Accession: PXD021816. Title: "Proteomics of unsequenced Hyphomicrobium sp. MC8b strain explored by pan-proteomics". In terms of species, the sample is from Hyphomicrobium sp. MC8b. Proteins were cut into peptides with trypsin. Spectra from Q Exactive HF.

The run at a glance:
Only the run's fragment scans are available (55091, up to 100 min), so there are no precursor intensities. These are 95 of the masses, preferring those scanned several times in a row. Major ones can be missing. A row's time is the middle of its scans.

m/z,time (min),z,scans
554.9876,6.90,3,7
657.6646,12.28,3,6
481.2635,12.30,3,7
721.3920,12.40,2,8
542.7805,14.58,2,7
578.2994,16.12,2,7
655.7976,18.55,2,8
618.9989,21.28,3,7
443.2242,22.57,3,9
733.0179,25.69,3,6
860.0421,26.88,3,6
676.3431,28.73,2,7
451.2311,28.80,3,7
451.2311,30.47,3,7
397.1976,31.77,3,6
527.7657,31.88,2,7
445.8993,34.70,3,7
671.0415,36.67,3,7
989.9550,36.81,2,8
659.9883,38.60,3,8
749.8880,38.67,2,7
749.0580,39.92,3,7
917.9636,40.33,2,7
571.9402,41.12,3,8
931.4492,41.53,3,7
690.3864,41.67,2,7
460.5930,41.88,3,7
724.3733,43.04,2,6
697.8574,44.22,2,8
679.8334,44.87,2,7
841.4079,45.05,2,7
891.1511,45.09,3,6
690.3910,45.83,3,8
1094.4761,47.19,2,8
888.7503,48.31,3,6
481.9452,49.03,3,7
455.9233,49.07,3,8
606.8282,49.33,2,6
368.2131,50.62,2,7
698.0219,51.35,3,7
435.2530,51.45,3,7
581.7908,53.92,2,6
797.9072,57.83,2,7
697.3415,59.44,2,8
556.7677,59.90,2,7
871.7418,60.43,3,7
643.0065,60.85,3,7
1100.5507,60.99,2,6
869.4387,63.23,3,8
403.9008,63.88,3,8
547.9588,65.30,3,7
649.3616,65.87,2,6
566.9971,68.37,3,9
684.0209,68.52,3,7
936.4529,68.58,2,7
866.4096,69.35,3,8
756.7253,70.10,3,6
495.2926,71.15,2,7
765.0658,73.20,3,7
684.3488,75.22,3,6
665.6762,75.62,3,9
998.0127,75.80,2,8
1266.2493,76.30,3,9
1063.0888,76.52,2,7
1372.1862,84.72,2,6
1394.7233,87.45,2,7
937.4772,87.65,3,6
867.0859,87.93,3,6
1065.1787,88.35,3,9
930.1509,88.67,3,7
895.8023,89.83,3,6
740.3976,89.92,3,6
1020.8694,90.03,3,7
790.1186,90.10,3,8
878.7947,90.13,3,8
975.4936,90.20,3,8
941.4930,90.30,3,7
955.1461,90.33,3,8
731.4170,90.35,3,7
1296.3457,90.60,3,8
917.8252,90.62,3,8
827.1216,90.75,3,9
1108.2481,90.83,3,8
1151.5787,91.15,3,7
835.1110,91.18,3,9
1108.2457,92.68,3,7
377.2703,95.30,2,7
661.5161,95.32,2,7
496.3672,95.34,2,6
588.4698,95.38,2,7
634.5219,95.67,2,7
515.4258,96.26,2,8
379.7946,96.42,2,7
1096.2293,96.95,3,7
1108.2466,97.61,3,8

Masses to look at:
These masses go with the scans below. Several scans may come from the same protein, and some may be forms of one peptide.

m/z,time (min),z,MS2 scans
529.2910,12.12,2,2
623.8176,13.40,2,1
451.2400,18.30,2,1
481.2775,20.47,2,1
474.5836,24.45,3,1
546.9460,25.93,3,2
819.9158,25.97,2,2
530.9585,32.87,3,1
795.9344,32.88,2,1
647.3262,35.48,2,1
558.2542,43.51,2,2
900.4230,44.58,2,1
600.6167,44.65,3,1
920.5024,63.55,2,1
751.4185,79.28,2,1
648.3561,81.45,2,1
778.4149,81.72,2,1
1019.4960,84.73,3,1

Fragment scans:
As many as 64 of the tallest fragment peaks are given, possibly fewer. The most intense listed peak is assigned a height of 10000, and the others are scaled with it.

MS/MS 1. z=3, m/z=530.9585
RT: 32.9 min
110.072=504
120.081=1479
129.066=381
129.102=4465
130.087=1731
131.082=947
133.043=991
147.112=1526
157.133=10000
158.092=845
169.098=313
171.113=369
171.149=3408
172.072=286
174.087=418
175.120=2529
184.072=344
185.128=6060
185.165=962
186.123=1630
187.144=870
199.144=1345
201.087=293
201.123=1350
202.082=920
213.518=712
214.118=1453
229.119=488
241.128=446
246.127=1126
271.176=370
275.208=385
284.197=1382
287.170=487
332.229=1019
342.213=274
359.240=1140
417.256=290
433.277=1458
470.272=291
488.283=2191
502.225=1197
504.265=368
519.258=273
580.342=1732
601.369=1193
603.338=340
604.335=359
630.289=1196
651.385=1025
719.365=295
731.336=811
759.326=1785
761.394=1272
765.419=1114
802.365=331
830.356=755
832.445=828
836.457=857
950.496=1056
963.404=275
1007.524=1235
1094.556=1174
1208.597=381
Peptide: ALVVNSGNANAFTGKK
Chance of being right: 99%
Competing matches: none found
Explained peaks:
mz,ion
147.112,y1
275.208,y2
332.229,y3
433.277,y4
580.342,y5
651.385,y6
765.419,y7
836.457,y8
950.496,y9
1007.524,y10
504.265,y10++
1094.556,y11
1208.597,y12
185.128,b2
284.197,b3
129.102,y1-H2O
130.087,y1-NH3
157.133,a2
171.149,VV-CO internal
172.072,GN internal
174.087,NS-CO internal
184.072,NS-H2O internal
186.123,GK internal
199.144,VV internal
202.082,NS internal
214.118,VN internal
287.170,TGK internal
120.081,immonium F

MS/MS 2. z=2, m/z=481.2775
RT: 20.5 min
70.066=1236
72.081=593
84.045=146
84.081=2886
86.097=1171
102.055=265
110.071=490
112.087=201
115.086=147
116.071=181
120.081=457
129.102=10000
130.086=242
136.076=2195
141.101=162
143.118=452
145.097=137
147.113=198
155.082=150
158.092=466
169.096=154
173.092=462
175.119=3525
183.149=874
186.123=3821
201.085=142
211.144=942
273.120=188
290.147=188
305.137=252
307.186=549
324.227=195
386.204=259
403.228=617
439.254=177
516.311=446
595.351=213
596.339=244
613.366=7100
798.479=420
Peptide: YGKPILDR
Chance of being right: 99%
Competing matches: none found
Explained peaks:
mz,ion
175.119,y1
290.147,y2
403.228,y3
516.311,y4
613.366,y5
307.186,y5++
798.479,y7
158.092,y1-NH3
273.120,y2-NH3
386.204,y3-NH3
595.351,y5-H2O
596.339,y5-NH3
183.149,PI-CO internal
186.123,GK internal
211.144,PI internal
324.227,PIL internal
439.254,PILD internal
70.066,immonium P
84.081,immonium K-NH3
86.097,immonium L/I
112.087,immonium R-NH3
136.076,immonium Y

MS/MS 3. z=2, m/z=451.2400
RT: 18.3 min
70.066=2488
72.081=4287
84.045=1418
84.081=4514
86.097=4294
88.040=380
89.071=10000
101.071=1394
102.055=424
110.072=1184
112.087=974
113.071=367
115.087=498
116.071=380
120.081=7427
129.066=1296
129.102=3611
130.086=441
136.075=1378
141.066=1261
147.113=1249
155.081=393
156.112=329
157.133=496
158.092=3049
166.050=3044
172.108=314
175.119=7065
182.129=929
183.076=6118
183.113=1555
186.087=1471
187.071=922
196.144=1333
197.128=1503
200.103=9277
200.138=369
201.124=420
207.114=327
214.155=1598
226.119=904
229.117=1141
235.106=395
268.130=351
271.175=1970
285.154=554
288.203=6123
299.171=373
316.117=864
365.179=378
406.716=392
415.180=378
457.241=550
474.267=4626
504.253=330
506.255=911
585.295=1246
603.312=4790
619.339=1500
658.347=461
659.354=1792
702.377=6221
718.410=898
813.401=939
Peptide: AQVEGELR
Chance of being right: 90%
Competing matches: none found
Explained peaks:
mz,ion
175.119,y1
288.203,y2
474.267,y4
603.312,y5
702.377,y6
200.103,b2
299.171,b3
158.092,y1-NH3
457.241,y4-NH3
585.295,y5-H2O
406.716,y7-H2O++
183.076,b2-NH3
172.108,a2
271.175,a3
187.071,EG internal
201.124,VE-CO internal
229.117,VE internal
316.117,EGE internal
415.180,VEGE internal
72.081,immonium V
84.045,immonium E-H2O
86.097,immonium L/I
101.071,immonium Q
102.055,immonium E
112.087,immonium R-NH3

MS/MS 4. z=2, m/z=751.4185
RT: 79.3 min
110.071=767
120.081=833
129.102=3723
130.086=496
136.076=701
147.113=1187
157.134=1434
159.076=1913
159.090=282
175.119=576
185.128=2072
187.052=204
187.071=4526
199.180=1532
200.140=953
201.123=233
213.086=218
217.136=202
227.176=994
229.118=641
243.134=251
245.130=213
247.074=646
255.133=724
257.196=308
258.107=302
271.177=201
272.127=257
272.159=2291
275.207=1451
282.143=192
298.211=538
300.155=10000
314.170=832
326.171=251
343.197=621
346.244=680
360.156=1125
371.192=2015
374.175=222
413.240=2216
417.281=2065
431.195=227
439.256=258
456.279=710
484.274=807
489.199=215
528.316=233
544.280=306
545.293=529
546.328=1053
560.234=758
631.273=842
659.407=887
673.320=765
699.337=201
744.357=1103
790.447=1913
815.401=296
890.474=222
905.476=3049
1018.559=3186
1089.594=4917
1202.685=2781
Peptide: DAILALDMIEAAKK
Chance of being right: 99%
Competing matches: none found
Explained peaks:
mz,ion
147.113,y1
275.207,y2
346.244,y3
417.281,y4
546.328,y5
659.407,y6
790.447,y7
905.476,y8
1018.559,y9
1089.594,y10
1202.685,y11
187.071,b2
300.155,b3
413.240,b4
484.274,b5
129.102,y1-H2O
130.086,y1-NH3
257.196,y2-H2O
528.316,y5-H2O
282.143,b3-H2O
159.076,a2
272.159,a3
456.279,a5
157.134,AI-CO internal
185.128,AI internal
199.180,IL-CO internal
200.140,AK internal
201.123,LD-CO internal
217.136,MI-CO internal
227.176,IL internal
229.118,LD internal
243.134,IE internal
245.130,MI internal
247.074,DM internal
271.177,AAK internal
298.211,AIL internal
314.170,IEA internal
360.156,LDM internal
374.175,MIE internal
431.195,ALDM internal
489.199,DMIE internal

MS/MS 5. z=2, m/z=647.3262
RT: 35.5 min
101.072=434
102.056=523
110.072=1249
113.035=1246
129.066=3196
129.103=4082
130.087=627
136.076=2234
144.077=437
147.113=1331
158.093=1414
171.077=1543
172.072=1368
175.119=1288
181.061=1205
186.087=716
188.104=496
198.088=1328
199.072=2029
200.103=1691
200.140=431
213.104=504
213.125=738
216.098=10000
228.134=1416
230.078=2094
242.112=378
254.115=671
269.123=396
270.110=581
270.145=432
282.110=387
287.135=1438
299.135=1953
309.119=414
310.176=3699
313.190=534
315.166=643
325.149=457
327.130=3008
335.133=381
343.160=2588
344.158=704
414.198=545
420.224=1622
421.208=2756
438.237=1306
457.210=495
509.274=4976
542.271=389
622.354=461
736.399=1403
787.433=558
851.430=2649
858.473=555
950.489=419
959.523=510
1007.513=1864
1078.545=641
Peptide: TNAGVDNIAQYK
Chance of being right: 99%
Competing matches: none found
Explained peaks:
mz,ion
147.113,y1
310.176,y2
438.237,y3
509.274,y4
622.354,y5
736.399,y6
851.430,y7
950.489,y8
1007.513,y9
1078.545,y10
216.098,b2
287.135,b3
344.158,b4
129.103,y1-H2O
130.087,y1-NH3
420.224,y3-H2O
421.208,y3-NH3
198.088,b2-H2O
199.072,b2-NH3
269.123,b3-H2O
270.110,b3-NH3
327.130,b4-NH3
188.104,a2
129.066,AG internal
158.093,NA-CO internal
186.087,NA internal
200.103,AQ internal
200.140,NI-CO internal
228.134,NI internal
230.078,DN internal
313.190,IAQ internal
343.160,DNI internal
414.198,DNIA internal
101.072,immonium Q
136.076,immonium Y

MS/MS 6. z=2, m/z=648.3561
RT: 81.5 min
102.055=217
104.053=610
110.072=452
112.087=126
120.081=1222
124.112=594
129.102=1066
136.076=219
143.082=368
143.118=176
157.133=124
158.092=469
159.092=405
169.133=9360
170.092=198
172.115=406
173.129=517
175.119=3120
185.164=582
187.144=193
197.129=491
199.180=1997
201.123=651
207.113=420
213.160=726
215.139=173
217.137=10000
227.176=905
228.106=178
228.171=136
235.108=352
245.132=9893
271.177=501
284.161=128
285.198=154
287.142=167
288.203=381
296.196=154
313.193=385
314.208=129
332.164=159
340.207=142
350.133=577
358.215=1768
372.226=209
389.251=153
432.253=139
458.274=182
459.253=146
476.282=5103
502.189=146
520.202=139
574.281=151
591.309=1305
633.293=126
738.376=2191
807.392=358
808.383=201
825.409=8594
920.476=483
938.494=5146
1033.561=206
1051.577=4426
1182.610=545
Peptide: LMLLSFDSTLR
Chance of being right: 99%
Competing matches: none found
Explained peaks:
mz,ion
175.119,y1
288.203,y2
389.251,y3
476.282,y4
591.309,y5
738.376,y6
825.409,y7
938.494,y8
1051.577,y9
1182.610,y10
245.132,b2
358.215,b3
158.092,y1-NH3
271.177,y2-NH3
372.226,y3-NH3
458.274,y4-H2O
459.253,y4-NH3
574.281,y5-NH3
807.392,y7-H2O
808.383,y7-NH3
920.476,y8-H2O
1033.561,y9-H2O
340.207,b3-H2O
217.137,a2
173.129,LS-CO internal
187.144,TL-CO internal
197.129,TL-H2O internal
199.180,LL-CO internal
201.123,LS internal
207.113,SF-CO internal
215.139,TL internal
227.176,LL internal
235.108,SF internal
296.196,LLS-H2O internal
314.208,LLS internal
350.133,SFD internal
104.053,immonium M
112.087,immonium R-NH3
120.081,immonium F

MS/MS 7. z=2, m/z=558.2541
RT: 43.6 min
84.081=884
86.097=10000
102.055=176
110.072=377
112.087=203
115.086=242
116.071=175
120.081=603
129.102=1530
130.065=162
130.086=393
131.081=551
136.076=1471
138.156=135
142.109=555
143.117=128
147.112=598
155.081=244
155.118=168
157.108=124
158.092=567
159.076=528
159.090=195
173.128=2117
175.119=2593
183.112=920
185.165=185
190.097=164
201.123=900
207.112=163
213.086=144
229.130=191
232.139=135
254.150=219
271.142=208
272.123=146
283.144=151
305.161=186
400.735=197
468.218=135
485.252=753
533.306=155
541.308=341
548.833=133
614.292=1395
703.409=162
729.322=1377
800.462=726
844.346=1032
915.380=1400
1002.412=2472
Peptide: ISADDEYFR
Chance of being right: 99%
Competing matches: none found
Explained peaks:
mz,ion
175.119,y1
485.252,y3
614.292,y4
729.322,y5
844.346,y6
915.380,y7
1002.412,y8
201.123,b2
157.108,y1-H2O
158.092,y1-NH3
305.161,y2-NH3
468.218,y3-NH3
183.112,b2-H2O
254.150,b3-H2O
173.128,a2
131.081,SA-CO internal
159.076,SA internal
86.097,immonium L/I
102.055,immonium E
112.087,immonium R-NH3
120.081,immonium F
136.076,immonium Y

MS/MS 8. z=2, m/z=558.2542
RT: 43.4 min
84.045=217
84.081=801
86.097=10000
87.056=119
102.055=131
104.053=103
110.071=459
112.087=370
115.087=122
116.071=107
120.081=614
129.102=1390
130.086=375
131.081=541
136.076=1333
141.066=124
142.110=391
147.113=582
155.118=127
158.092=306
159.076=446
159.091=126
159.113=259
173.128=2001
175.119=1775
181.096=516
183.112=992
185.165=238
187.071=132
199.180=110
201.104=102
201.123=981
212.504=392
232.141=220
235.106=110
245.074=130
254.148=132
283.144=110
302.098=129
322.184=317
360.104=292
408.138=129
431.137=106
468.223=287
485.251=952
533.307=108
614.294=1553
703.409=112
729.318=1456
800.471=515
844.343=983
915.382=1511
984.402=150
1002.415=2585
The same precursor as scan 7 and at about the same time. Shared peaks include that scan's b2, y1, y3, y4, y5, y6, y7 and y8.
Peptide: ISADDEYFR
Chance of being right: 99%
Competing matches: none found
Explained peaks:
mz,ion
175.119,y1
322.184,y2
485.251,y3
614.294,y4
729.318,y5
844.343,y6
915.382,y7
1002.415,y8
201.123,b2
158.092,y1-NH3
468.223,y3-NH3
984.402,y8-H2O
183.112,b2-H2O
254.148,b3-H2O
173.128,a2
131.081,SA-CO internal
141.066,SA-H2O internal
159.076,SA internal
187.071,AD internal
245.074,DE internal
302.098,ADD internal
360.104,DDE internal
408.138,DEY internal
431.137,ADDE internal
84.045,immonium E-H2O
86.097,immonium L/I
102.055,immonium E
112.087,immonium R-NH3
120.081,immonium F
136.076,immonium Y

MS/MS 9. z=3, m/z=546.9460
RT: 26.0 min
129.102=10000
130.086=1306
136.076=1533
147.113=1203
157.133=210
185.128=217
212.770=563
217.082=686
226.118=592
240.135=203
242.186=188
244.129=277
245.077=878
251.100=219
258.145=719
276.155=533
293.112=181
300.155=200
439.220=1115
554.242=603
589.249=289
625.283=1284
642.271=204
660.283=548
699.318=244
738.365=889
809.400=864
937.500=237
Peptide: LKDETDKALAN(+0.98)YEK
Chance of being right: 99%
Competing matches: none found
Explained peaks:
mz,ion
147.113,y1
276.155,y2
439.220,y3
554.242,y4
625.283,y5
738.365,y6
809.400,y7
937.500,y8
699.318,y12++
242.186,b2
129.102,y1-H2O
130.086,y1-NH3
258.145,y2-H2O
157.133,AL-CO internal
185.128,AL internal
217.082,TD internal
244.129,KD internal
245.077,DE internal
293.112,YE internal
300.155,LAN(+0.98) internal
136.076,immonium Y

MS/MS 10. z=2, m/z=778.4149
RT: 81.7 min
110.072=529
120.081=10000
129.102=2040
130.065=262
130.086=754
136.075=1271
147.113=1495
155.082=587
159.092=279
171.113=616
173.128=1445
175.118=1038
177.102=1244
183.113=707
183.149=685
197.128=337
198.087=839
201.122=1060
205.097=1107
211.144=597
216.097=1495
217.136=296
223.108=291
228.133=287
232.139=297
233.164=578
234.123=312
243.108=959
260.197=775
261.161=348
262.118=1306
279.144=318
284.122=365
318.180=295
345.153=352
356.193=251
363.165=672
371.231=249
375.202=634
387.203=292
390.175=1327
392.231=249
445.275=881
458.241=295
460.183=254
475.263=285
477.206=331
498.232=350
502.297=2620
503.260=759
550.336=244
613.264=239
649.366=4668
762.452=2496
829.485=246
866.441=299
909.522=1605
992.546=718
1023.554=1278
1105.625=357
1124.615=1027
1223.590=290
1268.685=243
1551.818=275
Peptide: LGFNTNFIFGGQIK
Chance of being right: 99%
Competing matches: none found
Explained peaks:
mz,ion
147.113,y1
260.197,y2
445.275,y4
502.297,y5
649.366,y6
762.452,y7
909.522,y8
1023.554,y9
1124.615,y10
171.113,b2
318.180,b3
129.102,y1-H2O
130.086,y1-NH3
371.231,y3-NH3
177.102,GF-CO internal
198.087,NT-H2O internal
205.097,GF internal
216.097,NT internal
233.164,FI-CO internal
234.123,FN-CO internal
243.108,GGQ internal
261.161,FI internal
262.118,FN internal
345.153,FNT-H2O internal
356.193,GGQI internal
363.165,FNT internal
375.202,NFI internal
390.175,FGGQ internal
477.206,FNTN internal
120.081,immonium F

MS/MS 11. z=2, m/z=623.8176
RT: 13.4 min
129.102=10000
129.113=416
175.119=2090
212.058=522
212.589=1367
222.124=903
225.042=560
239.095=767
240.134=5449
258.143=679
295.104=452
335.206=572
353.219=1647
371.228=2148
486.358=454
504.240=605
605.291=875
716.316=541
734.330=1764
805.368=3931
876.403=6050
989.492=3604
Peptide: EKLAAETEAER
Chance of being right: 99%
Competing matches: none found
Explained peaks:
mz,ion
175.119,y1
504.240,y4
605.291,y5
734.330,y6
805.368,y7
876.403,y8
989.492,y9
258.143,b2
371.228,b3
716.316,y6-H2O
240.134,b2-H2O
353.219,b3-H2O
129.113,immonium R

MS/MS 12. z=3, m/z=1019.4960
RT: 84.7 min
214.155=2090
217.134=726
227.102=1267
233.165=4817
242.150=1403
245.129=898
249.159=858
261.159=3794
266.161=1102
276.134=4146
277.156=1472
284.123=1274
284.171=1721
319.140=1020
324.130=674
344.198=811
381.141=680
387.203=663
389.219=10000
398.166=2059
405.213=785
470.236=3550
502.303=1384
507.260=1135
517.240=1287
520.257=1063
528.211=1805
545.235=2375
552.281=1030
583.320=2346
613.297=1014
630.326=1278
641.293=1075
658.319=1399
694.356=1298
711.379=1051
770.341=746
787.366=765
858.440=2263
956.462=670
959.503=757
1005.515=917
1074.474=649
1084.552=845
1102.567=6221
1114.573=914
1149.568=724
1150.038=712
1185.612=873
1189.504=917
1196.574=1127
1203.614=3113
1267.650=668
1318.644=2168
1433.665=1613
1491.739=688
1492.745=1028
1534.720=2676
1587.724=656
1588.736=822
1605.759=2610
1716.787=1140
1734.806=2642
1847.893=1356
Peptide: LFQIYPEGNFIEATDDTPFFQIGEHK
Chance of being right: 99%
Competing matches: none found
Explained peaks:
mz,ion
284.171,y2
470.236,y4
583.320,y5
711.379,y6
858.440,y7
1005.515,y8
1102.567,y9
1203.614,y10
1318.644,y11
1433.665,y12
1534.720,y13
1605.759,y14
1734.806,y15
1847.893,y16
261.159,b2
389.219,b3
502.303,b4
266.161,y2-H2O
694.356,y6-NH3
1084.552,y9-H2O
1185.612,y10-H2O
1588.736,y14-NH3
1716.787,y15-H2O
233.165,a2
214.155,QI-CO internal
217.134,PF-CO internal
227.102,PE internal
242.150,QI internal
245.129,PF internal
249.159,IY-CO internal
276.134,FQ internal
277.156,IY internal
284.123,PEG internal
319.140,GNF internal
324.130,GEH internal
398.166,PEGN internal
405.213,QIY internal
520.257,PFFQ internal
545.235,PEGNF internal
552.281,FQIY internal
658.319,PEGNFI internal

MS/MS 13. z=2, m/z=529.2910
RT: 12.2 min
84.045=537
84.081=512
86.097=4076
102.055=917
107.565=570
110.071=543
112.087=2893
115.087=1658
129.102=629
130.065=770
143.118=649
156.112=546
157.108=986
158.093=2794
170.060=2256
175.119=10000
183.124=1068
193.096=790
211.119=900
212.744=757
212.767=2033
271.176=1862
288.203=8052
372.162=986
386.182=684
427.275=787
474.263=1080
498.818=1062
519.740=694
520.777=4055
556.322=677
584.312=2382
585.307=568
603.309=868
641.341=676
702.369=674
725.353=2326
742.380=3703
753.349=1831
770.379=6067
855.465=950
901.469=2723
Compared with scan 3, this peptide measures about 156.10 Da heavier. Shared peaks include that scan's y1, y2, y4, y5 and y6.
Peptide: RAQVEGELR
Chance of being right: 99%
Competing matches: none found
Explained peaks:
mz,ion
175.119,y1
288.203,y2
474.263,y4
603.309,y5
702.369,y6
901.469,y8
584.312,b5
641.341,b6
770.379,b7
157.108,y1-H2O
158.093,y1-NH3
271.176,y2-NH3
585.307,y5-H2O
211.119,b2-NH3
753.349,b7-NH3
556.322,a5
742.380,a7
520.777,p-NH3++
84.045,immonium E-H2O
86.097,immonium L/I
102.055,immonium E
112.087,immonium R-NH3

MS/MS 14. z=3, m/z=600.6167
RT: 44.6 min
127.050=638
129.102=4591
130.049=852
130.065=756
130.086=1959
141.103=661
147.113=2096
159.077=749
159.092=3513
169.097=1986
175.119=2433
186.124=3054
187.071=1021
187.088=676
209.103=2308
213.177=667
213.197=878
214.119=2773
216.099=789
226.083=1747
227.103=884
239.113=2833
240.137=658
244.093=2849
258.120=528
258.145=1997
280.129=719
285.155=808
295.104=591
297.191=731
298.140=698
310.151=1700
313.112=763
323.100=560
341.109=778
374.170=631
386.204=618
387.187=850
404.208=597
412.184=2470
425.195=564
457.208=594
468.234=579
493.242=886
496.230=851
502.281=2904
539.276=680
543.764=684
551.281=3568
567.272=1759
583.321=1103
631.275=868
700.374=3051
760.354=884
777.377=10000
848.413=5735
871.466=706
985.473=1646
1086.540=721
Peptide: GGENVAWTHAPEFQEK
Chance of being right: 99%
Competing matches: none found
Explained peaks:
mz,ion
147.113,y1
551.281,y4
777.377,y6
848.413,y7
985.473,y8
493.242,y8++
543.764,y9++
244.093,b3
457.208,b5
129.102,y1-H2O
130.086,y1-NH3
258.145,y2-H2O
386.204,y3-H2O
387.187,y3-NH3
760.354,y6-NH3
226.083,b3-H2O
341.109,b4-NH3
216.099,a3
141.103,AP-CO internal
159.077,GE-CO internal
169.097,AP internal
186.124,NV-CO internal
187.071,GE internal
209.103,HA internal
214.119,NV internal
227.103,PE internal
239.113,TH internal
280.129,APE-H2O internal
285.155,NVA internal
298.140,APE internal
310.151,THA internal
374.170,PEF internal
425.195,WTH internal
496.230,AWTH internal
631.275,PEFQE internal
159.092,immonium W

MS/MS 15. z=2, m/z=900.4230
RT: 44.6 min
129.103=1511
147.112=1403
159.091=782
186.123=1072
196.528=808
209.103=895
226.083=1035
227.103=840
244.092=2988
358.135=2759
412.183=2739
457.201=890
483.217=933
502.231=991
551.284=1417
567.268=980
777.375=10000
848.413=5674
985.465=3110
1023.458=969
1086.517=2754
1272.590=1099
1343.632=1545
The same neutral mass as scan 14, at another charge and at about the same time. The peaks in common include scan 14's b3, b5, y1, y4, y6, y7 and y8.
Peptide: GGENVAWTHAPEFQEK
Chance of being right: 99%
Competing matches: none found
Explained peaks:
mz,ion
147.112,y1
551.284,y4
777.375,y6
848.413,y7
985.465,y8
1086.517,y9
1272.590,y10
1343.632,y11
244.092,b3
358.135,b4
457.201,b5
1023.458,b10
129.103,y1-H2O
226.083,b3-H2O
209.103,HA internal
227.103,PE internal
502.231,PEFQ internal
159.091,immonium W

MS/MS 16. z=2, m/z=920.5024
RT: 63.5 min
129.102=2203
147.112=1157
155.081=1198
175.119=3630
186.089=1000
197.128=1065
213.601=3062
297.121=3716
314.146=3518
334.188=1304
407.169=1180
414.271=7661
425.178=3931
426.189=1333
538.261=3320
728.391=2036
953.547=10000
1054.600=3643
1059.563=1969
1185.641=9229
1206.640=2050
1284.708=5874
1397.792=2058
Peptide: QGQQLVMTPQLQQAIR at M+1
Chance of being right: 99%
Competing matches: none found
Explained peaks:
mz,ion
175.119,y1
953.547,y8
1054.600,y9
1185.641,y10
1284.708,y11
1397.792,y12
186.089,b2
314.146,b3
297.121,b3-NH3
425.178,b4-NH3
538.261,b5-NH3
1206.640,b11-H2O

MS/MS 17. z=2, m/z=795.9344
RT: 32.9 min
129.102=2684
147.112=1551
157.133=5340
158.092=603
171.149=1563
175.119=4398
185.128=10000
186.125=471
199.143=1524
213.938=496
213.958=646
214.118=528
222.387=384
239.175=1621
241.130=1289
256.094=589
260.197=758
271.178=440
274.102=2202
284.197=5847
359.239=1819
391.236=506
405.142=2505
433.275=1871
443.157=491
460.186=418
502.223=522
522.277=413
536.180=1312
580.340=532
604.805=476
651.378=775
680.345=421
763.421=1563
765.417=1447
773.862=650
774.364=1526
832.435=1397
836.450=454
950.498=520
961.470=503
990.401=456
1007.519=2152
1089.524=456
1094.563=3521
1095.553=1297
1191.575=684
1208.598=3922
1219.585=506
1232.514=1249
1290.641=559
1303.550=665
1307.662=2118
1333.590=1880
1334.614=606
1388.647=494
Same neutral mass as scan 1, at another charge and at about the same time. Recurring here: that scan's y5, y6, y7, y8, y9, y10, y11 and y12.
Peptide: ALVVNSGNANAFTGKK
Chance of being right: 99%
Competing matches: none found
Explained peaks:
mz,ion
147.112,y1
433.275,y4
580.340,y5
651.378,y6
765.417,y7
836.450,y8
950.498,y9
1007.519,y10
1094.563,y11
1208.598,y12
604.805,y12++
1307.662,y13
185.128,b2
284.197,b3
129.102,y1-H2O
1191.575,y12-NH3
1290.641,y13-NH3
157.133,a2
171.149,VV-CO internal
199.143,VV internal
214.118,VN internal

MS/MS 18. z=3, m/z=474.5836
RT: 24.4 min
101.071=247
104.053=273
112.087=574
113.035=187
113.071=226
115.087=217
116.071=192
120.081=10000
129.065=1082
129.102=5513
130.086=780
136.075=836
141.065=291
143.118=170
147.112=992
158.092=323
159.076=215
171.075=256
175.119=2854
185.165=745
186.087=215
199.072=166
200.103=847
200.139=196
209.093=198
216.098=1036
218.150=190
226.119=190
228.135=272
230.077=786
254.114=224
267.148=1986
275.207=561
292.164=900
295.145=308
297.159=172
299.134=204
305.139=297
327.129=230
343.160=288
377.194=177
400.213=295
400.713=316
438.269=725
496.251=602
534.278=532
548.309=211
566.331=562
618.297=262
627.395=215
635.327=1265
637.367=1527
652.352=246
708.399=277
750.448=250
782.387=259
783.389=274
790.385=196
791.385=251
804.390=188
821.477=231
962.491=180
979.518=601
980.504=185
Compared with scan 5, the neutral mass is about 128.09 Da heavier. The peaks in common include that scan's b2 and y1. Shifted by that mass: that scan's y2 to 438.269 (y3 here), y3 to 566.331 (y4 here), y4 to 637.367 (y5 here), y5 to 750.448 (y6 here), y7 to 979.518 (y8 here).
Peptide: TNAGVDNIAQYKK
Chance of being right: 99%
Competing matches: none found
Explained peaks:
mz,ion
147.112,y1
275.207,y2
438.269,y3
566.331,y4
637.367,y5
750.448,y6
979.518,y8
216.098,b2
129.102,y1-H2O
130.086,y1-NH3
962.491,y8-NH3
199.072,b2-NH3
327.129,b4-NH3
101.071,immonium Q
136.075,immonium Y

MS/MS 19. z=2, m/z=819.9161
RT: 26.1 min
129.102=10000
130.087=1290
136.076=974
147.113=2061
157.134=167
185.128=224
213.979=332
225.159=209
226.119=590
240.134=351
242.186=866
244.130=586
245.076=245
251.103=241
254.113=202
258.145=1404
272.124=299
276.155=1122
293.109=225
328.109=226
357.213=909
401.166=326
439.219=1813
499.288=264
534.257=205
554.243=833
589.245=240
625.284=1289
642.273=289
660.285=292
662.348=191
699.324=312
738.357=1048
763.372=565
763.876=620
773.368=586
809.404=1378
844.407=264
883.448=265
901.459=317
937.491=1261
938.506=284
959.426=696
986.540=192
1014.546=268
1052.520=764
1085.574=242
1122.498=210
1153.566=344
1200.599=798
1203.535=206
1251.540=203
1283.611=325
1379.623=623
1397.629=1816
The same neutral mass as scan 9, at another charge and at about the same time. Recurring here: scan 9's y2, y3, y4, y5, y6, y7, y8 and y12++.
Peptide: LKDETDKALAN(+0.98)YEK
Chance of being right: 99%
Competing matches: none found
Explained peaks:
mz,ion
147.113,y1
276.155,y2
439.219,y3
554.243,y4
625.284,y5
738.357,y6
809.404,y7
937.491,y8
1052.520,y9
1153.566,y10
1397.629,y12
699.324,y12++
763.372,y13++
242.186,b2
357.213,b3
901.459,b8
1014.546,b9
1085.574,b10
1200.599,b11
129.102,y1-H2O
130.087,y1-NH3
258.145,y2-H2O
1379.623,y12-H2O
225.159,b2-NH3
883.448,b8-H2O
157.134,AL-CO internal
185.128,AL internal
244.130,KD internal
245.076,DE internal
136.076,immonium Y
763.876,y13++ iso1

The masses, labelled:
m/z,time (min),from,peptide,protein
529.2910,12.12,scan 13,RAQVEGELR,HdeA/HdeB family protein (A0A1I7NVA5)
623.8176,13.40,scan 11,EKLAAETEAER,atpF
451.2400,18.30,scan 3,AQVEGELR,HdeA/HdeB family protein (A0A1I7NVA5)
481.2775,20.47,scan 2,YGKPILDR,Putative proteasome-type protease (A0A1I7NRR3)
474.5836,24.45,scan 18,TNAGVDNIAQYKK,Putative proteasome-type protease (A0A1I7NRR3)
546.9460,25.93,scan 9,LKDETDKALAN(+0.98)YEK,atpF
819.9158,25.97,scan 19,LKDETDKALAN(+0.98)YEK,atpF
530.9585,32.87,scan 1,ALVVNSGNANAFTGKK,-
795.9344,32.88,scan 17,ALVVNSGNANAFTGKK,-
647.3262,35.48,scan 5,TNAGVDNIAQYK,Putative proteasome-type protease (A0A1I7NRR3)
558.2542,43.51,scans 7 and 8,ISADDEYFR,Putative proteasome-type protease (A0A1I7NRR3)
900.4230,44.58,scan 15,GGENVAWTHAPEFQEK,HdeA/HdeB family protein (A0A1I7NVA5)
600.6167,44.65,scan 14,GGENVAWTHAPEFQEK,HdeA/HdeB family protein (A0A1I7NVA5)
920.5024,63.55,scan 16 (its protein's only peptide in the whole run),QGQQLVMTPQLQQAIR at M+1,RNA polymerase sigma-54 factor (A0A1I7MUA6) (rests on one peptide)
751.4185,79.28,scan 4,DAILALDMIEAAKK,-
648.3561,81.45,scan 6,LMLLSFDSTLR,Putative proteasome-type protease (A0A1I7NRR3)
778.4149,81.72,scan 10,LGFNTNFIFGGQIK,Putative proteasome-type protease (A0A1I7NRR3)
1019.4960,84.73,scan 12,LFQIYPEGNFIEATDDTPFFQIGEHK,Putative proteasome-type protease (A0A1I7NRR3)

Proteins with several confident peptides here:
- Scans 2, 5, 6, 7, 8, 10, 12 and 18: 7 peptides of Putative proteasome-type protease (SAMN04488557_3095, A0A1I7NRR3, Hyphomicrobium facile). These scans cover residues 21-33, 112-125, 131-164, 178-188 and 215-223 of its 245 residues.
- Scans 3, 13, 14 and 15: 3 peptides of HdeA/HdeB family protein (SAMN04488557_3749, A0A1I7NVA5, Hyphomicrobium facile). These scans cover residues 92-107 and 113-121 of its 123 residues.
- Scans 9, 11 and 19: 2 peptides of ATP synthase subunit b (atpF, N0B6N8, Hyphomicrobium denitrificans). These scans cover residues 80-93 and 111-121 of its 185 residues.